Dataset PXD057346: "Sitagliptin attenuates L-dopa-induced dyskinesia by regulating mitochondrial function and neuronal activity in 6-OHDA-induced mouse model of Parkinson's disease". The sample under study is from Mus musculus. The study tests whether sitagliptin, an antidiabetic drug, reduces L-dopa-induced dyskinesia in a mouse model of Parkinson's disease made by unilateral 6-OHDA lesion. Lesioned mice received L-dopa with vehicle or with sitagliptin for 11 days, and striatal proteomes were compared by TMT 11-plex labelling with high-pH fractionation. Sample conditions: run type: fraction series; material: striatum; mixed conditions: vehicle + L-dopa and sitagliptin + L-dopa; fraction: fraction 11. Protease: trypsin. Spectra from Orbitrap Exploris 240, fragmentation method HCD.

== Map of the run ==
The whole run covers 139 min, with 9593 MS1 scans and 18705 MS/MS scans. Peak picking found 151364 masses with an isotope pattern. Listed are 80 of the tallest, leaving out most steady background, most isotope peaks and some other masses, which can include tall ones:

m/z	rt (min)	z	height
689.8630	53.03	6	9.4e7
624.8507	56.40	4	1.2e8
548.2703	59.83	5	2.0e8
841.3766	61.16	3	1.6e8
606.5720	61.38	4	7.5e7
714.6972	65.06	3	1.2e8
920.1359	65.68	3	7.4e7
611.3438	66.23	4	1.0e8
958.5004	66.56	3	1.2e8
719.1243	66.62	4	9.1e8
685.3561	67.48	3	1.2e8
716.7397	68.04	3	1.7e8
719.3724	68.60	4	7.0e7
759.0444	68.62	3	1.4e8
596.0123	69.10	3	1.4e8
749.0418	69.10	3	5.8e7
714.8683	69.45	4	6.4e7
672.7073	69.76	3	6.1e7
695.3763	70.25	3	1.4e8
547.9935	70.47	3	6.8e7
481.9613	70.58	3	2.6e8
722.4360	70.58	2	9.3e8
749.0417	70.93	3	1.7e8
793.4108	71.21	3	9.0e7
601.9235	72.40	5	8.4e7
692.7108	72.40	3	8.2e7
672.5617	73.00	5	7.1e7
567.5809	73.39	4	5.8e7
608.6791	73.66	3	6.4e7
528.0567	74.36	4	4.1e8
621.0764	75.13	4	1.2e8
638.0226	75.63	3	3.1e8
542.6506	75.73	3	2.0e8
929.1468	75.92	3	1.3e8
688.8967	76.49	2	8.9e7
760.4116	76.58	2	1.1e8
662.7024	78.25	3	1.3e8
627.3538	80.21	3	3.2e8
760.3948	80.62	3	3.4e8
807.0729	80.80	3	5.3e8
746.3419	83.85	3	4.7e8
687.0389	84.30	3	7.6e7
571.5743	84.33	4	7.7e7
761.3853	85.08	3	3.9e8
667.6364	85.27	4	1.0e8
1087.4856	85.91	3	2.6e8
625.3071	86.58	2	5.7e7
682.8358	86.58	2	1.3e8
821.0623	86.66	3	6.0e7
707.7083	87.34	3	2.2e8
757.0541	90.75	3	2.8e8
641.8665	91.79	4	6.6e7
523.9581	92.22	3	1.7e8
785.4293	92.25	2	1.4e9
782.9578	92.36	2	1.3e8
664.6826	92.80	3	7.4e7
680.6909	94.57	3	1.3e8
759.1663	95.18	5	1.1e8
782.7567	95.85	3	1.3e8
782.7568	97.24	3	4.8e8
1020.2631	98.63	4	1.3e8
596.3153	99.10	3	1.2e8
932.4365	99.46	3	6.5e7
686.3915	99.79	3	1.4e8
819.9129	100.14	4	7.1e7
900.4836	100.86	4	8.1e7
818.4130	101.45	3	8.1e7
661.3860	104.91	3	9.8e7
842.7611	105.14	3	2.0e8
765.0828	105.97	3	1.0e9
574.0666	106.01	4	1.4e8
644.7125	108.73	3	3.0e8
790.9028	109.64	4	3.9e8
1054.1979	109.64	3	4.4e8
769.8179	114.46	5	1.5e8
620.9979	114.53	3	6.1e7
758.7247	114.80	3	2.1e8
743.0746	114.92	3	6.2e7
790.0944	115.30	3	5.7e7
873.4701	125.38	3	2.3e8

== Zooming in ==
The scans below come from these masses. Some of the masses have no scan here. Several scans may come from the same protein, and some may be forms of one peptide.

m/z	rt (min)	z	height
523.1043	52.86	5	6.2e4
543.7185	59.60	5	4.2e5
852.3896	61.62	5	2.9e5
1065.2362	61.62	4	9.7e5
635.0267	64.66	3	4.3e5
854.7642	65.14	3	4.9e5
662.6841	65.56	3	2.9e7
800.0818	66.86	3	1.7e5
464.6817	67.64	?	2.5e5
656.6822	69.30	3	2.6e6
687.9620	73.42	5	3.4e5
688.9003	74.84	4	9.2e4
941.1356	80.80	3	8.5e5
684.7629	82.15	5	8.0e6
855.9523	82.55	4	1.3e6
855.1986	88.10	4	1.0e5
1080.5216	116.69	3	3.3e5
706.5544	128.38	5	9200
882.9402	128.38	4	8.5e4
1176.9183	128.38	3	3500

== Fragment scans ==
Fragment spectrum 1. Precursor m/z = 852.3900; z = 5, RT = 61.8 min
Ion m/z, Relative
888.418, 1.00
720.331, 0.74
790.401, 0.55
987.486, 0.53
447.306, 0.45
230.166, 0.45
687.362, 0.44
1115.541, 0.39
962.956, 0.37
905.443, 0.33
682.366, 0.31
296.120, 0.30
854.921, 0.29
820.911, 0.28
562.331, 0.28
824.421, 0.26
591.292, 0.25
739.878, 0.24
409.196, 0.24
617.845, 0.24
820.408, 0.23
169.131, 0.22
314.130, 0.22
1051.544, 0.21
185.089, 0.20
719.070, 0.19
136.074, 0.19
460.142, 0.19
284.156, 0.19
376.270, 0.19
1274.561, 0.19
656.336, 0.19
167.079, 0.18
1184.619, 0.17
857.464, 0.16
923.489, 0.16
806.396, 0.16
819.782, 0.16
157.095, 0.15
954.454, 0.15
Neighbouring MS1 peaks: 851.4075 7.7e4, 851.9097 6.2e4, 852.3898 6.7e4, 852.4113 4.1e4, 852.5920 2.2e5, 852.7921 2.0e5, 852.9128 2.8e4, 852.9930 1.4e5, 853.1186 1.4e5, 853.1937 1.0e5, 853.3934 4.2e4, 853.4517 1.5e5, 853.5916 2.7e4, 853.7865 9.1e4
Peak assignments:
y1: 376.270
y2: 447.306
y3: 562.331
y5: 806.396
y7(2+): 617.845
y8(2+): 682.366
y9(2+): 739.878
y10(2+): 790.401
y11(2+): 854.921
y12(2+): 905.443
y13(2+): 962.956
b3: 591.292
b4: 720.331
b6: 888.418
b7: 987.486
b8: 1115.541
b4-CH4SO: 656.336
b6-CH4SO: 824.421
b7-CH4SO: 923.489
b8-CH4SO: 1051.544
int(PS-CO): 157.095
int(PS-H2O): 167.079
int(PS): 185.089
int(PVS): 284.156
int(PSE-H2O): 296.120
int(PSE): 314.130
int(PSC[Carbamidomethyl]D): 460.142
immonium Y: 136.074
intact tag: 230.166
Match: [TMT6plex]-VM[Oxidation]DEPAVQPSEPVSPSC[Carbamidomethyl]DYDTETDEAK[TMT6plex]EDDAK[TMT6plex]
Confidence: 99%
Competing matches: none found
Protein: Diacylglycerol kinase eta (Dgkh, D3YXJ0)

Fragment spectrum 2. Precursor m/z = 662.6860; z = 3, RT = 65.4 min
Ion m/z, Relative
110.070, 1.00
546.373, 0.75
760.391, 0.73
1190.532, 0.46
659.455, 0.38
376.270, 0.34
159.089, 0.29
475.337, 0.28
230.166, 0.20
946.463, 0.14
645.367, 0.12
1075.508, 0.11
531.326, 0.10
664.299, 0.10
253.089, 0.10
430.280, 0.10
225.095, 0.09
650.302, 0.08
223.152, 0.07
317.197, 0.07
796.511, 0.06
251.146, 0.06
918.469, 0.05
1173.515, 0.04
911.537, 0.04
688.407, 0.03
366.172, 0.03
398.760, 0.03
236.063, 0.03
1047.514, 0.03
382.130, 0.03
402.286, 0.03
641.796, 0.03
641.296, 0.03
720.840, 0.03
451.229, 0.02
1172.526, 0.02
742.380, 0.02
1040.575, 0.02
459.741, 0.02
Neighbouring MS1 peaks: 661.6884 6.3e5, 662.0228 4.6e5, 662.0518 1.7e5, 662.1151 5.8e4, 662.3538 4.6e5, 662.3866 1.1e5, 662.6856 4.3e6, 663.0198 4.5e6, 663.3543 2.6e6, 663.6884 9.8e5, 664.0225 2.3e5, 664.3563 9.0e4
Peak assignments:
y1: 376.270
y2: 475.337
y3: 546.373
y4: 659.455
y5: 796.511
y5(2+): 398.760
y6: 911.537
y7: 1040.575
b1: 317.197
b2: 430.280
b3: 531.326
b4: 645.367
b5: 760.391
b6: 946.463
b7: 1075.508
b8: 1190.532
b9(2+): 664.299
b10(2+): 720.840
b5-H2O: 742.380
b8-H2O: 1172.526
b8-NH3: 1173.515
a2: 402.286
a6: 918.469
a7: 1047.514
int(HL-CO): 223.152
int(DH-CO): 225.095
int(HL): 251.146
int(DH): 253.089
int(DHL): 366.172
int(EDH): 382.130
immonium H: 110.070
immonium W: 159.089
intact tag: 230.166
Match: [TMT6plex]-SLTNDWEDHLAVK[TMT6plex]
Confidence: 99%
Competing matches: none found
Protein: Heat shock protein HSP 90-beta (Hsp90ab1, P11499)

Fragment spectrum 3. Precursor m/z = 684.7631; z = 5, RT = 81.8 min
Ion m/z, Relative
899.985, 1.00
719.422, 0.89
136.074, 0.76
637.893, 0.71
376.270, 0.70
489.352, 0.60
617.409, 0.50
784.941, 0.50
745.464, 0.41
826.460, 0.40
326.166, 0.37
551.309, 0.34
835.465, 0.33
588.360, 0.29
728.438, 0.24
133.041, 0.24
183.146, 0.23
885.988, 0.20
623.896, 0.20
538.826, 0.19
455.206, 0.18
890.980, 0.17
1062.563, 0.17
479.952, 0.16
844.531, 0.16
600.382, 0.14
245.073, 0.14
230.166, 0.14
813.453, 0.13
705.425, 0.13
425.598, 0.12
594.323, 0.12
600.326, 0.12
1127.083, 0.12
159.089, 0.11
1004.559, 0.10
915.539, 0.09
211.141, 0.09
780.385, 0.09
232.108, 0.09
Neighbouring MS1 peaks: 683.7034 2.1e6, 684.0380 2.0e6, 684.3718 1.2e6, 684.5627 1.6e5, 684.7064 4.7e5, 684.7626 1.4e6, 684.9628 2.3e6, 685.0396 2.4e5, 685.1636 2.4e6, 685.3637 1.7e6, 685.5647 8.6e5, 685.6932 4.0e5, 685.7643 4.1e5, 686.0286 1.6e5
Peak assignments:
y1: 376.270
y2: 489.352
y3: 617.409
y4: 745.464
y5: 844.531
y6: 1004.559
b5(2+): 538.826
b6(2+): 588.360
b7(2+): 637.893
b7(3+): 425.598
b8(2+): 719.422
b8(3+): 479.952
b9(2+): 784.941
b10(2+): 835.465
b11(2+): 899.985
b11(3+): 600.326
b14(2+): 1062.563
b15(2+): 1127.083
y3-NH3: 600.382
y4-NH3: 728.438
b10-H2O(2+): 826.460
b11-H2O(2+): 890.980
int(PI-CO): 183.146
int(PI): 211.141
int(DE): 245.073
int(PID): 326.166
int(EPID): 455.206
immonium C(cam): 133.041
immonium Y: 136.074
intact tag: 230.166
Match: [TMT6plex]-K[TMT6plex]RGFEVVYMTEPIDEYC[Carbamidomethyl]VQQLK[TMT6plex]
Confidence: 99%
Competing matches: none found
Protein: Heat shock protein HSP 90-beta (Hsp90ab1, P11499)

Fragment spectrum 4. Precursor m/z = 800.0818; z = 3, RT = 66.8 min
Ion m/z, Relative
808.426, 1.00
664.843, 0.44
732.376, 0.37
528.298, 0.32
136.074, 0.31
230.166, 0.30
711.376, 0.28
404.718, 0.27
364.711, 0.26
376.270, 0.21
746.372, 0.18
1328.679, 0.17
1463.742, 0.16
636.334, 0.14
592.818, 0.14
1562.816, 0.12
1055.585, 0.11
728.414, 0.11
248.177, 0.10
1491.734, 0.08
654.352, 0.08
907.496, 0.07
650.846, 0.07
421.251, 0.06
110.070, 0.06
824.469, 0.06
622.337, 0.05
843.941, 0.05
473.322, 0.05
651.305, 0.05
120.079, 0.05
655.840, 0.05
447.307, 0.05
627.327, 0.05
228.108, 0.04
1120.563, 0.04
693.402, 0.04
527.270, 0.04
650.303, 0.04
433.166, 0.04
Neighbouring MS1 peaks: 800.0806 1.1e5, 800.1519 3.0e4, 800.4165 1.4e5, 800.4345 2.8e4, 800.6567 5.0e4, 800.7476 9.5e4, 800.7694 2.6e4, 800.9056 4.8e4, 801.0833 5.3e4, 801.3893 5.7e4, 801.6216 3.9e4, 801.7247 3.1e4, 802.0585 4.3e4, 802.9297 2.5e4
Peak assignments: -
Match: unidentified

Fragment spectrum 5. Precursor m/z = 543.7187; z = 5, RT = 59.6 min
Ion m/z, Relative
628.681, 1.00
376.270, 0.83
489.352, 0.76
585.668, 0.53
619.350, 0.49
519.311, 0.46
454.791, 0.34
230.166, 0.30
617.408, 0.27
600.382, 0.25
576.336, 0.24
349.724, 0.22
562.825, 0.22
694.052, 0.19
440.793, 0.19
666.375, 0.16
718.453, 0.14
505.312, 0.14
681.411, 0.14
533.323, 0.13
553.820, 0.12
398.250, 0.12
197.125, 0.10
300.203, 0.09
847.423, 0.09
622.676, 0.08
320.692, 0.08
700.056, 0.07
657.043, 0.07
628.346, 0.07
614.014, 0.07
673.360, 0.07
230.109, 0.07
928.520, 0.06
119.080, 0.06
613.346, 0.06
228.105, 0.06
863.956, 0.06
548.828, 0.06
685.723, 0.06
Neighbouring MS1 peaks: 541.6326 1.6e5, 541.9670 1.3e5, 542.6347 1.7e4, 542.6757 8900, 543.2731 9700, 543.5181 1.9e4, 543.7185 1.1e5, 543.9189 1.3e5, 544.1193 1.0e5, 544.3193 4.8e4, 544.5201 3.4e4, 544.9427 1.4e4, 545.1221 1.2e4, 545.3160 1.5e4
Peak assignments:
y1: 376.270
y2: 489.352
y3: 617.408
y4: 718.453
b5(2+): 349.724
b6(2+): 398.250
b7(2+): 454.791
b8(2+): 519.311
b9(2+): 562.825
b13(3+): 585.668
b14(3+): 628.681
b15(3+): 666.375
b16(3+): 700.056
y3-NH3: 600.382
b5-NH3: 681.411
b9-H2O(2+): 553.820
int(TQ): 230.109
int(GK[TMT6plex]EE): 673.360
intact tag: 230.166
Match: [TMT6plex]-LRAAGPLESSGK[TMT6plex]EEITQLK[TMT6plex]
Confidence: 99%
Competing matches: none found
Protein: Ribosome-binding protein 1 (Rrbp1, Q99PL5)

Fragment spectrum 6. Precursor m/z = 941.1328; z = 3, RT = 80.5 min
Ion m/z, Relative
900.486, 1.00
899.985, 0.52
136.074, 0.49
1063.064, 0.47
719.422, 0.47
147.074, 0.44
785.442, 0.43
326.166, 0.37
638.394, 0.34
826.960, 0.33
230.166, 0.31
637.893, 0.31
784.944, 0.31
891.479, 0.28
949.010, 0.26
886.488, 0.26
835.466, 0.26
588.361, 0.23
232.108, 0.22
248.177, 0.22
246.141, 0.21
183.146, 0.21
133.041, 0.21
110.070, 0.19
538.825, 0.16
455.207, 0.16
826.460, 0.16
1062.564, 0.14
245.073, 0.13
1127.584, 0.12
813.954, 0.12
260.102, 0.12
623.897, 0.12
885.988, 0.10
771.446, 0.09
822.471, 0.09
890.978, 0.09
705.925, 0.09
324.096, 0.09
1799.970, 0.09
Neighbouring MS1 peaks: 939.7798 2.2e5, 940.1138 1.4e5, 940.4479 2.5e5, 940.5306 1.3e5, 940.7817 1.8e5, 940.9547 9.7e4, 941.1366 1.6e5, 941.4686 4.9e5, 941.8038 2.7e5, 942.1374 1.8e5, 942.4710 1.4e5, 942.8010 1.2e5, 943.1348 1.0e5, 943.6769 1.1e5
Against scan 3, this peptide measures about 598.40 Da lighter. The peaks in common include scan 3's b5(2+), b6(2+), b7(2+), b8(2+), b9(2+), b10(2+), b11(2+) and b14(2+).
Peak assignments:
y1: 147.074
y2: 246.141
b5(2+): 538.825
b6(2+): 588.361
b7(2+): 637.893
b8(2+): 719.422
b9(2+): 784.944
b10(2+): 835.466
b11(2+): 899.985
b14(2+): 1062.564
b10-H2O(2+): 826.460
b10-NH3(2+): 826.960
b11-H2O(2+): 890.978
b11-NH3(2+): 891.479
int(C[Carbamidomethyl]V-CO): 232.108
int(DE): 245.073
int(C[Carbamidomethyl]V): 260.102
int(YC[Carbamidomethyl]): 324.096
int(PID): 326.166
int(EPID): 455.207
immonium C(cam): 133.041
immonium Y: 136.074
intact tag: 230.166
b7(2+) M+1: 638.394
b9(2+) M+1: 785.442
b11(2+) M+1: 900.486
Match: [TMT6plex]-K[TMT6plex]RGFEVVYMTEPIDEYC[Carbamidomethyl]VQ
Confidence: 99%
Competing matches: none found
Protein: Heat shock protein HSP 90-beta (Hsp90ab1, P11499)

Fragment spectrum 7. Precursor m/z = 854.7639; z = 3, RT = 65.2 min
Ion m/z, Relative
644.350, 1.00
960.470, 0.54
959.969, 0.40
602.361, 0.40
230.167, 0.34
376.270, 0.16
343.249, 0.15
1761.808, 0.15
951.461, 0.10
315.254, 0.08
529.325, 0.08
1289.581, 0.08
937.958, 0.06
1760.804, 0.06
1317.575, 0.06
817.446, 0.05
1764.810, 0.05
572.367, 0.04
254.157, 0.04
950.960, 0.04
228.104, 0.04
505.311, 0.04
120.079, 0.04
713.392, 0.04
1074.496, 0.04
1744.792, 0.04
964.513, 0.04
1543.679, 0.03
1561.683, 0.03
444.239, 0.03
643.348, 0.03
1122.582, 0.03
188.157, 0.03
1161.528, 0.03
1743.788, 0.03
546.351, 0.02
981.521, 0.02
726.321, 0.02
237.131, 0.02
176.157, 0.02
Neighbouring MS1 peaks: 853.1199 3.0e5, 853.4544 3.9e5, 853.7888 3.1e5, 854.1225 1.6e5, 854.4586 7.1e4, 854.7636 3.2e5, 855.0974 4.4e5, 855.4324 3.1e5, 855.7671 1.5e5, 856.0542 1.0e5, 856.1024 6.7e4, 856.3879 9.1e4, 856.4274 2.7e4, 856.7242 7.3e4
Peak assignments:
y1: 376.270
y2: 505.311
y3: 602.361
y5: 817.446
y6: 964.513
y8: 1122.582
y15(2+): 959.969
b1: 343.249
b2: 529.325
b3: 644.350
y4-NH3: 713.392
y15-H2O(2+): 950.960
y15-NH3(2+): 951.461
b6-NH3: 981.521
a1: 315.254
int(PR): 254.157
int(PRTPC[Carbamidomethyl]N): 726.321
immonium F: 120.079
intact tag: 230.167
y15(2+) M+1: 960.470
Match: [TMT6plex]-LWDPRTPC[Carbamidomethyl]NAGTFSQPEK[TMT6plex]
Confidence: 99%
Competing matches: none found
Protein: Mitotic checkpoint protein BUB3 (Bub3, Q9WVA3)

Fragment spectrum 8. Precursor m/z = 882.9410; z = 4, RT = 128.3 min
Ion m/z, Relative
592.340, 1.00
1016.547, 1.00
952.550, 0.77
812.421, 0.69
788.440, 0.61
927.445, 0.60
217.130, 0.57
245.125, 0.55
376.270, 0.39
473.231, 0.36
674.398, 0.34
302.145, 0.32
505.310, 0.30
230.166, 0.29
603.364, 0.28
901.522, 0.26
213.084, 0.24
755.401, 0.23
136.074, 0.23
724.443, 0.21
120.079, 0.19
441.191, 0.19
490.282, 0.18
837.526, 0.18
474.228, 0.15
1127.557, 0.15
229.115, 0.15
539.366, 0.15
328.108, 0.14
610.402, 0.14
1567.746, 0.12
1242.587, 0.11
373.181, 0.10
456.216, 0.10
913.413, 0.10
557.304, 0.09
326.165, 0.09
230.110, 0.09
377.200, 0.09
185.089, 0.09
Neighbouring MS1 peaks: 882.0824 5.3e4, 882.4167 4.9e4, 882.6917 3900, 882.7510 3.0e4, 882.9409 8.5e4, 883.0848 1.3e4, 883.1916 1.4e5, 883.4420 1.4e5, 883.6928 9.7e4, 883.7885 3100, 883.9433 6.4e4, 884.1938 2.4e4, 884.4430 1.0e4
Peak assignments:
y1: 376.270
y2: 505.310
y3: 592.340
y4: 755.401
y5: 812.421
y6: 927.445
y8: 1127.557
y9: 1242.587
y12: 1567.746
b1: 377.200
b2: 490.282
b3: 603.364
b4: 674.398
b5: 788.440
b6: 901.522
b7: 1016.547
b3-CH4SO: 539.366
b4-CH4SO: 610.402
b5-CH4SO: 724.443
b6-CH4SO: 837.526
b7-CH4SO: 952.550
int(DP-CO): 185.089
int(DP): 213.084
int(PF-CO): 217.130
int(ID): 229.115
int(GAT): 230.110
int(PF): 245.125
int(PFG): 302.145
int(IDP): 326.165
int(DPD): 328.108
int(PFGA): 373.181
int(IDPD): 441.191
int(IDPF): 473.231
int(PFGAT): 474.228
immonium F: 120.079
immonium Y: 136.074
intact tag: 230.166
Match: [TMT6plex]-M[Oxidation]LLANIDPFGATPFIDPDLDSLDGYSEK[TMT6plex]
Confidence: 99%
Competing matches: none found
Protein: Diacylglycerol kinase eta (Dgkh, D3YXJ0)

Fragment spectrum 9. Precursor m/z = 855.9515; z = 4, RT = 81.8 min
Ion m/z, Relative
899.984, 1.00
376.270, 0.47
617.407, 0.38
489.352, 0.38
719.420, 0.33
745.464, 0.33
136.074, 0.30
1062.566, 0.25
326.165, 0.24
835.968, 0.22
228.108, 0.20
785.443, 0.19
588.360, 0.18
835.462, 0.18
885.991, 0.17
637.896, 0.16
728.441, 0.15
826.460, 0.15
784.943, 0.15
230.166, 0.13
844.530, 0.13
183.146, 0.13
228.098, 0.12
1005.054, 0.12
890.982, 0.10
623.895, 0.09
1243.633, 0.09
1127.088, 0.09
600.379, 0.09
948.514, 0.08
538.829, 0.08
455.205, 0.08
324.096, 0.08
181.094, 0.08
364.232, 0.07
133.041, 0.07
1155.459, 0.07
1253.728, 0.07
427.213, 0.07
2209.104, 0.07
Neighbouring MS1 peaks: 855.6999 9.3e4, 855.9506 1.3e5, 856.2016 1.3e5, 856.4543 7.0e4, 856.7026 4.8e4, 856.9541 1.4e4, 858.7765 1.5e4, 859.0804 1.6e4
Peak assignments:
y1: 376.270
y2: 489.352
y3: 617.407
y4: 745.464
y5: 844.530
b5(2+): 538.829
b6(2+): 588.360
b7(2+): 637.896
b8(2+): 719.420
b9(2+): 784.943
b10(2+): 835.462
b11(2+): 899.984
b12(2+): 948.514
b13(2+): 1005.054
b14(2+): 1062.566
b15(2+): 1127.088
y3-NH3: 600.379
y4-NH3: 728.441
b10-H2O(2+): 826.460
b11-H2O(2+): 890.982
int(YC[Carbamidomethyl]): 324.096
int(PID): 326.165
int(EPID): 455.205
immonium C(cam): 133.041
immonium Y: 136.074
intact tag: 230.166
b9(2+) M+1: 785.443
b10(2+) M+1: 835.968
Match: [TMT6plex]-K[TMT6plex]RGFEVVYMTEPIDEYC[Carbamidomethyl]VQQLK[TMT6plex] isolated at M+1
Confidence: 99%
Competing matches: none found
Protein: Heat shock protein HSP 90-beta (Hsp90ab1, P11499)

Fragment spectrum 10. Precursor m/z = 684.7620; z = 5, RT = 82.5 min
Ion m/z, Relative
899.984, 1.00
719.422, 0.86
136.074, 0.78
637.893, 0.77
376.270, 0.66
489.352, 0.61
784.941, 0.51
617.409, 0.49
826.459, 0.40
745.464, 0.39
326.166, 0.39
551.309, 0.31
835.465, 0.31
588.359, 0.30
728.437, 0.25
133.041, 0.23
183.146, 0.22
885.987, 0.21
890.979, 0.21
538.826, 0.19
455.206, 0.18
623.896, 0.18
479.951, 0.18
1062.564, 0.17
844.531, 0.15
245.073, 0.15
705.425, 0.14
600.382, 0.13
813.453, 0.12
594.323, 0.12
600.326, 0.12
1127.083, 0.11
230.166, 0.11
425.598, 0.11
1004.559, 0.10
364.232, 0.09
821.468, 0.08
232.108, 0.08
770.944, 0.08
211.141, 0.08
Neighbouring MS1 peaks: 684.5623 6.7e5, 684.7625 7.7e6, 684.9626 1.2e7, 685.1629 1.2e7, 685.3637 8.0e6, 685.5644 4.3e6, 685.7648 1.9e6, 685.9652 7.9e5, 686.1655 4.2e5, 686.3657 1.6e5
Same precursor as scan 3. Shared peaks include scan 3's b14(2+), b15(2+), y1, y2, y3, y4, y5 and y6.
Peak assignments:
y1: 376.270
y2: 489.352
y3: 617.409
y4: 745.464
y5: 844.531
y6: 1004.559
b5(2+): 538.826
b6(2+): 588.359
b7(2+): 637.893
b7(3+): 425.598
b8(2+): 719.422
b8(3+): 479.951
b9(2+): 784.941
b10(2+): 835.465
b11(2+): 899.984
b11(3+): 600.326
b14(2+): 1062.564
b15(2+): 1127.083
y3-NH3: 600.382
y4-NH3: 728.437
b10-H2O(2+): 826.459
b11-H2O(2+): 890.979
int(PI-CO): 183.146
int(PI): 211.141
int(DE): 245.073
int(PID): 326.166
int(EPID): 455.206
immonium C(cam): 133.041
immonium Y: 136.074
intact tag: 230.166
Match: [TMT6plex]-K[TMT6plex]RGFEVVYMTEPIDEYC[Carbamidomethyl]VQQLK[TMT6plex]
Confidence: 99%
Competing matches: none found
Protein: Heat shock protein HSP 90-beta (Hsp90ab1, P11499)

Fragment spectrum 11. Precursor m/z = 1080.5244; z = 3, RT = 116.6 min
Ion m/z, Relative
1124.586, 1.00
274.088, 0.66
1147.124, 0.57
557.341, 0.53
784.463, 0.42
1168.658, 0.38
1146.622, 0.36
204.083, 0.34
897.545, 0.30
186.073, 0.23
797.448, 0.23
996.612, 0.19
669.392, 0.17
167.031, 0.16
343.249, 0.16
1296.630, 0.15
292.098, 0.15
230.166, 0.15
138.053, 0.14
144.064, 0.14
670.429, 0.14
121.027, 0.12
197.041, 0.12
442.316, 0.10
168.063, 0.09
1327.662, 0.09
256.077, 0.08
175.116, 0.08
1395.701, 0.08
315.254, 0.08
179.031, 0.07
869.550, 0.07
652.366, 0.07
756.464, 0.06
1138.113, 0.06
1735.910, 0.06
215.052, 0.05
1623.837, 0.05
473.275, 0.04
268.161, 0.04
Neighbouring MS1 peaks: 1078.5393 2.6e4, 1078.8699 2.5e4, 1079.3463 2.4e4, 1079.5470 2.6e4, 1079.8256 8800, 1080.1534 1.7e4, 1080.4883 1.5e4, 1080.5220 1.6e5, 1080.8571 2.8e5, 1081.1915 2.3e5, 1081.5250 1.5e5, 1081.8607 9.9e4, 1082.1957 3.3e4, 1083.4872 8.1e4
Peak assignments:
y1: 175.116
y4: 473.275
y6: 669.392
y8: 797.448
y11: 1124.586
y13: 1296.630
y14: 1395.701
y17: 1735.910
b1: 343.249
b2: 442.316
b3: 557.341
b5: 784.463
b6: 897.545
b7: 996.612
b9: 1168.658
y6-NH3: 652.366
a1: 315.254
a5: 756.464
a6: 869.550
oxonium HexNAc fragment: 138.053
oxonium HexNAc fragment: 144.064
oxonium HexNAc-2H2O: 168.063
oxonium HexNAc-H2O: 186.073
oxonium HexNAc: 204.083
oxonium NeuAc-H2O: 274.088
oxonium NeuAc: 292.098
Y0(2+): 1146.622
int(APV): 268.161
intact tag: 230.166
Y0(2+) M+1: 1147.124
Match: [TMT6plex]-LVDLNLVGDPT[Glycan:O-HexNAc1Hex1NeuAc2]EGAPVAVQR
Confidence: 90%
Competing matches: none found
Protein: Frizzled-3 (Fzd3, Q61086)

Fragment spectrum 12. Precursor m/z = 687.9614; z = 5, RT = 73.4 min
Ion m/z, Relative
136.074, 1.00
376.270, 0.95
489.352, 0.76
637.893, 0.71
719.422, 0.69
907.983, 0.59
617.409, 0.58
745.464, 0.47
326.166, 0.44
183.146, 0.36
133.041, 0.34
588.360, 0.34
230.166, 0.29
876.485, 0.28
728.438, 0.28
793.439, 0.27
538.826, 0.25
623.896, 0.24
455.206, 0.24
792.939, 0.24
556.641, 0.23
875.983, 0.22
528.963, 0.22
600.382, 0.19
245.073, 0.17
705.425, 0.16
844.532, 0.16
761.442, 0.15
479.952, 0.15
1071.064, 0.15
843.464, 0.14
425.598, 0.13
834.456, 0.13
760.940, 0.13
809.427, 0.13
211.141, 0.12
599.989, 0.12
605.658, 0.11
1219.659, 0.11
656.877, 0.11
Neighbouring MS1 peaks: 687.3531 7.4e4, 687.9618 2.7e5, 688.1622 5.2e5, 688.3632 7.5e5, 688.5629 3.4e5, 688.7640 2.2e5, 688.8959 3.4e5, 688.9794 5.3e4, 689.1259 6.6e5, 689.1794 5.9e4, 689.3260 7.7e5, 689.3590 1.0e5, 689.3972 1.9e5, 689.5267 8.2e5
Compared with scan 3, the neutral mass is about 15.99 Da heavier. Recurring here: that scan's b7(3+), b8(2+), b8(3+), y1, y2, y3, y4 and y5. Moved by the same mass, divided by the ion's charge: that scan's b9(2+) to 792.939, b10(2+) to 843.464, b11(2+) to 907.983, b11(3+) to 605.658.
Peak assignments:
y1: 376.270
y2: 489.352
y3: 617.409
y4: 745.464
y5: 844.532
b5(2+): 538.826
b6(2+): 588.360
b7(2+): 637.893
b7(3+): 425.598
b8(2+): 719.422
b8(3+): 479.952
b9(2+): 792.939
b9(3+): 528.963
b10(2+): 843.464
b11(2+): 907.983
b11(3+): 605.658
y3-NH3: 600.382
y4-NH3: 728.438
b10-H2O(2+): 834.456
int(PI-CO): 183.146
int(PI): 211.141
int(DE): 245.073
int(PID): 326.166
int(EPID): 455.206
immonium C(cam): 133.041
immonium Y: 136.074
intact tag: 230.166
b9(2+) M+1: 793.439
Match: [TMT6plex]-K[TMT6plex]RGFEVVYM[Oxidation]TEPIDEYC[Carbamidomethyl]VQQLK[TMT6plex]
Confidence: 99%
Competing matches: none found
Protein: Heat shock protein HSP 90-beta (Hsp90ab1, P11499)

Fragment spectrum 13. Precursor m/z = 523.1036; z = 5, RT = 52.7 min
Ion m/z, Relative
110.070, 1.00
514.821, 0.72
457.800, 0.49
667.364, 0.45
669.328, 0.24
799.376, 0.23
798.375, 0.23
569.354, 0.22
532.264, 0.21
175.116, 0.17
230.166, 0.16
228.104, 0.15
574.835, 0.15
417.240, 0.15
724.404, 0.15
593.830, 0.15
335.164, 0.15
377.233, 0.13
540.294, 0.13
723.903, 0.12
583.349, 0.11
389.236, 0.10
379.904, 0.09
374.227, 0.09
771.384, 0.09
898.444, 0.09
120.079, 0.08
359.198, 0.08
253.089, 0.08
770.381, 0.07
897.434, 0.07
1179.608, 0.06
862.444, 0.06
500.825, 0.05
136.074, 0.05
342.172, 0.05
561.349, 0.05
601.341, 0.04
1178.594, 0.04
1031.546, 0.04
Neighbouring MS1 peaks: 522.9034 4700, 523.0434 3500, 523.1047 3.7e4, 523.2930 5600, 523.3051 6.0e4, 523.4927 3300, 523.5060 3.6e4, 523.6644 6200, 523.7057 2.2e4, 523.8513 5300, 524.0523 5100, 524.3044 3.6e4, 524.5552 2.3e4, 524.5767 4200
Peak assignments:
y1: 175.116
y3: 359.198
y8(2+): 593.830
y9(2+): 667.364
y10(2+): 723.903
b4(2+): 457.800
b5(2+): 514.821
b6(2+): 583.349
b6(3+): 389.236
y3-NH3: 342.172
b6-NH3(2+): 574.835
int(NK[TMT6plex]E): 601.341
immonium H: 110.070
immonium F: 120.079
intact tag: 230.166
y10(2+) M+1: 724.404
Match: [TMT6plex]-IK[TMT6plex]VDNHLFNK[TMT6plex]ENLPSR
Confidence: 90%
Competing matches: none found
Protein: Phosphatidylinositol 5-phosphate 4-kinase type-2 beta (Pip4k2b, Q80XI4)

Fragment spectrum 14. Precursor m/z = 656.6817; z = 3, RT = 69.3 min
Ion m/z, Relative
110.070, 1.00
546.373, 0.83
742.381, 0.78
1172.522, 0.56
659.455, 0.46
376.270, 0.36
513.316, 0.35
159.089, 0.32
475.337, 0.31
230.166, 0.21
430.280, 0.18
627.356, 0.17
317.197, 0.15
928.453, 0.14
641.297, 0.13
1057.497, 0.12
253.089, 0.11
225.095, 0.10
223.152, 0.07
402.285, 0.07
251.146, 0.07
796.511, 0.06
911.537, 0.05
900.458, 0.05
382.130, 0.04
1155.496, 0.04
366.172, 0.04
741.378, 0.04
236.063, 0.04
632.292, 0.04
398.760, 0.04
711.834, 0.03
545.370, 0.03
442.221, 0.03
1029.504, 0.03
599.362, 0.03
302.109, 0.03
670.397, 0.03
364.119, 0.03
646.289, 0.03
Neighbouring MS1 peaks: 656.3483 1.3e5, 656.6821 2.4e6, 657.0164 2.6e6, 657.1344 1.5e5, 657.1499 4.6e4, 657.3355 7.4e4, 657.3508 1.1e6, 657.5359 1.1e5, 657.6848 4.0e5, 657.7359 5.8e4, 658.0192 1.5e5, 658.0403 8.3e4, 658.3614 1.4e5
Relative to scan 2, the neutral mass is about 18.01 Da lighter. Recurring here: that scan's b2, y1, y2, y3, y4, y5, y5(2+) and y6. Shifted by that mass: scan 2's b3 to 513.316, b4 to 627.356, b5 to 742.381, b6 to 928.453, b7 to 1057.497.
Peak assignments:
y1: 376.270
y2: 475.337
y3: 546.373
y4: 659.455
y5: 796.511
y5(2+): 398.760
y6: 911.537
b1: 317.197
b2: 430.280
b3: 513.316
b4: 627.356
b5: 742.381
b6: 928.453
b7: 1057.497
b8: 1172.522
b10(2+): 711.834
b8-NH3: 1155.496
b9-H2O(2+): 646.289
a2: 402.285
a4: 599.362
a6: 900.458
a7: 1029.504
int(HL-CO): 223.152
int(DH-CO): 225.095
int(HL): 251.146
int(DH): 253.089
int(DW): 302.109
int(EDH-H2O): 364.119
int(DHL): 366.172
int(EDH): 382.130
immonium H: 110.070
immonium W: 159.089
intact tag: 230.166
Match: [TMT6plex]-SLT[Dehydrated]NDWEDHLAVK[TMT6plex]
Confidence: 85%
Competing matches: none found
Protein: Heat shock protein HSP 90-beta (Hsp90ab1, P11499)

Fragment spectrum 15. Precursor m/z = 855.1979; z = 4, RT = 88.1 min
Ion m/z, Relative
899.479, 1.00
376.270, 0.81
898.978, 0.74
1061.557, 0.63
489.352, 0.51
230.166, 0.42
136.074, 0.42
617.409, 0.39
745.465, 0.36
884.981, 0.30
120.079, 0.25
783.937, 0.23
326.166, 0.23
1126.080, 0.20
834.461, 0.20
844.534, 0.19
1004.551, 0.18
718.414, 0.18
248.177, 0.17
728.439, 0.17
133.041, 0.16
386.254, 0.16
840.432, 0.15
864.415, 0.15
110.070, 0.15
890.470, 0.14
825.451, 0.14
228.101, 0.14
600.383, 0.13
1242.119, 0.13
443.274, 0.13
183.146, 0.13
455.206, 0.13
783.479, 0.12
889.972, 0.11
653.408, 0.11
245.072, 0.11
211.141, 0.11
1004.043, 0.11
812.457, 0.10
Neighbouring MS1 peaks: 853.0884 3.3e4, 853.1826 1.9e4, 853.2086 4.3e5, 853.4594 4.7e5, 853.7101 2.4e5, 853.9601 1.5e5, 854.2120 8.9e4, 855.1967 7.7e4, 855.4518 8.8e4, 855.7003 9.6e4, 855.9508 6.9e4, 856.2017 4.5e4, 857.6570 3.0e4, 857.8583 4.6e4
Compared with scan 12, this peptide measures about 18.01 Da lighter. Recurring here: that scan's y1, y2, y3, y4 and y5. Shifted by that mass, divided by the ion's charge: that scan's b9(2+) to 783.937, b10(2+) to 834.461, b11(2+) to 898.978.
Peak assignments:
y1: 376.270
y2: 489.352
y3: 617.409
y4: 745.465
y5: 844.534
y6: 1004.551
b9(2+): 783.937
b10(2+): 834.461
b11(2+): 898.978
b13(2+): 1004.043
b14(2+): 1061.557
b15(2+): 1126.080
y3-NH3: 600.383
y4-NH3: 728.439
b10-H2O(2+): 825.451
b11-H2O(2+): 889.972
b11-NH3(2+): 890.470
int(PI-CO): 183.146
int(PI): 211.141
int(DE): 245.072
int(PID): 326.166
int(EPID): 455.206
immonium F: 120.079
immonium C(cam): 133.041
immonium Y: 136.074
intact tag: 230.166
b11(2+) M+1: 899.479
Match: [TMT6plex]-K[TMT6plex]RGFE[Dehydrated]VVYM[Oxidation]TEPIDEYC[Carbamidomethyl]VQQLK[TMT6plex]
Confidence: 70%
Competing matches: [TMT6plex]-K[TMT6plex]RGFEVVYM[Oxidation]T[Dehydrated]EPIDEYC[Carbamidomethyl]VQQLK[TMT6plex], 10%
Too few site-determining ions to place the modification firmly.
Protein: Heat shock protein HSP 90-beta (Hsp90ab1, P11499), if the peptide is right

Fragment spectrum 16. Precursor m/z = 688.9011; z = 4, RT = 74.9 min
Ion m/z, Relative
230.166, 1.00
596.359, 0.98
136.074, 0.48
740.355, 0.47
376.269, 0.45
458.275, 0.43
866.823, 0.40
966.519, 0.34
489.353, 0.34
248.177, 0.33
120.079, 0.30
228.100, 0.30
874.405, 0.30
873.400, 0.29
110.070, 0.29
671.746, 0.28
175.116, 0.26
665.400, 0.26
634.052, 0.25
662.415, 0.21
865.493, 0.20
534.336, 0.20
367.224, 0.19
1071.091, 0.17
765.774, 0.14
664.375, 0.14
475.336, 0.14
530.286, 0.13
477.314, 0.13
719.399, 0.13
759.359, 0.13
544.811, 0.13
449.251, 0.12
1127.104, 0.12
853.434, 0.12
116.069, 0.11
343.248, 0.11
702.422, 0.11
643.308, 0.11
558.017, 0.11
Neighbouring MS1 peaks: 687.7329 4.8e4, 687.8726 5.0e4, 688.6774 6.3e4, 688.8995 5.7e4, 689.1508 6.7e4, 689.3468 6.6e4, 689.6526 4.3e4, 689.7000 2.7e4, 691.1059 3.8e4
Peak assignments:
y1: 175.116
y5: 643.308
y6: 740.355
y7: 853.434
y8: 966.519
y16(3+): 765.774
b1: 343.248
b2: 458.275
b6(2+): 544.811
b9(3+): 558.017
b10(3+): 596.359
b11(3+): 634.052
b12(3+): 671.746
intact tag: 230.166
Match: [TMT6plex]-LDSGK[TMT6plex]ELK[TMT6plex]IDIIPNPQER
Confidence: 99%
Competing matches: none found
Protein: Heat shock protein HSP 90-beta (Hsp90ab1, P11499)

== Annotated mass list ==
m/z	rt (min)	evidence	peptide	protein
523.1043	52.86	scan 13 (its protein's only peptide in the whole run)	[TMT6plex]-IK[TMT6plex]VDNHLFNK[TMT6plex]ENLPSR	Pip4k2b (rests on one peptide)
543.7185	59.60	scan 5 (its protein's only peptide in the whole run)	[TMT6plex]-LRAAGPLESSGK[TMT6plex]EEITQLK[TMT6plex]	Rrbp1 (rests on one peptide)
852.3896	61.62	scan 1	[TMT6plex]-VM[Oxidation]DEPAVQPSEPVSPSC[Carbamidomethyl]DYDTETDEAK[TMT6plex]EDDAK[TMT6plex]	Dgkh
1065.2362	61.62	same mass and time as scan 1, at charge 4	[TMT6plex]-VM[Oxidation]DEPAVQPSEPVSPSC[Carbamidomethyl]DYDTETDEAK[TMT6plex]EDDAK[TMT6plex]	Dgkh
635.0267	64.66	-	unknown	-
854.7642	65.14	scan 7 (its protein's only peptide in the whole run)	[TMT6plex]-LWDPRTPC[Carbamidomethyl]NAGTFSQPEK[TMT6plex]	Bub3 (rests on one peptide)
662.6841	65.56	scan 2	[TMT6plex]-SLTNDWEDHLAVK[TMT6plex]	Hsp90ab1
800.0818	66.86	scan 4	unknown	-
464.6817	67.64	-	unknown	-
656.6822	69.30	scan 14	[TMT6plex]-SLT[Dehydrated]NDWEDHLAVK[TMT6plex]	Hsp90ab1
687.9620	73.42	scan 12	[TMT6plex]-K[TMT6plex]RGFEVVYM[Oxidation]TEPIDEYC[Carbamidomethyl]VQQLK[TMT6plex]	Hsp90ab1
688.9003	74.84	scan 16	[TMT6plex]-LDSGK[TMT6plex]ELK[TMT6plex]IDIIPNPQER	Hsp90ab1
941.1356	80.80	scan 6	[TMT6plex]-K[TMT6plex]RGFEVVYMTEPIDEYC[Carbamidomethyl]VQ	Hsp90ab1
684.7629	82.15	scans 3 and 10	[TMT6plex]-K[TMT6plex]RGFEVVYMTEPIDEYC[Carbamidomethyl]VQQLK[TMT6plex]	Hsp90ab1
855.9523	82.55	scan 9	[TMT6plex]-K[TMT6plex]RGFEVVYMTEPIDEYC[Carbamidomethyl]VQQLK[TMT6plex] isolated at M+1	Hsp90ab1
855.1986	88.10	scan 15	[TMT6plex]-K[TMT6plex]RGFE[Dehydrated]VVYM[Oxidation]TEPIDEYC[Carbamidomethyl]VQQLK[TMT6plex] (uncertain)	Hsp90ab1, if the peptide is right
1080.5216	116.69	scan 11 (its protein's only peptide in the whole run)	[TMT6plex]-LVDLNLVGDPT[Glycan:O-HexNAc1Hex1NeuAc2]EGAPVAVQR	Fzd3 (rests on one peptide)
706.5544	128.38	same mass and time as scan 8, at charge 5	[TMT6plex]-M[Oxidation]LLANIDPFGATPFIDPDLDSLDGYSEK[TMT6plex]	Dgkh
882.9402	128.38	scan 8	[TMT6plex]-M[Oxidation]LLANIDPFGATPFIDPDLDSLDGYSEK[TMT6plex]	Dgkh
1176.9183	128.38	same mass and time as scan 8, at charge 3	[TMT6plex]-M[Oxidation]LLANIDPFGATPFIDPDLDSLDGYSEK[TMT6plex]	Dgkh

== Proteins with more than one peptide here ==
- Scans 1 and 8: 2 peptides of Diacylglycerol kinase eta (Dgkh, D3YXJ0). These scans cover residues 635-666 and 733-760 of its 1211 residues.
- Scans 2, 3, 6, 9, 10, 12, 14 and 16: 4 peptides of Heat shock protein HSP 90-beta (Hsp90ab1, P11499). These scans cover residues 65-82, 307-319 and 505-526 of its 724 residues. Scan 15 may belong here too.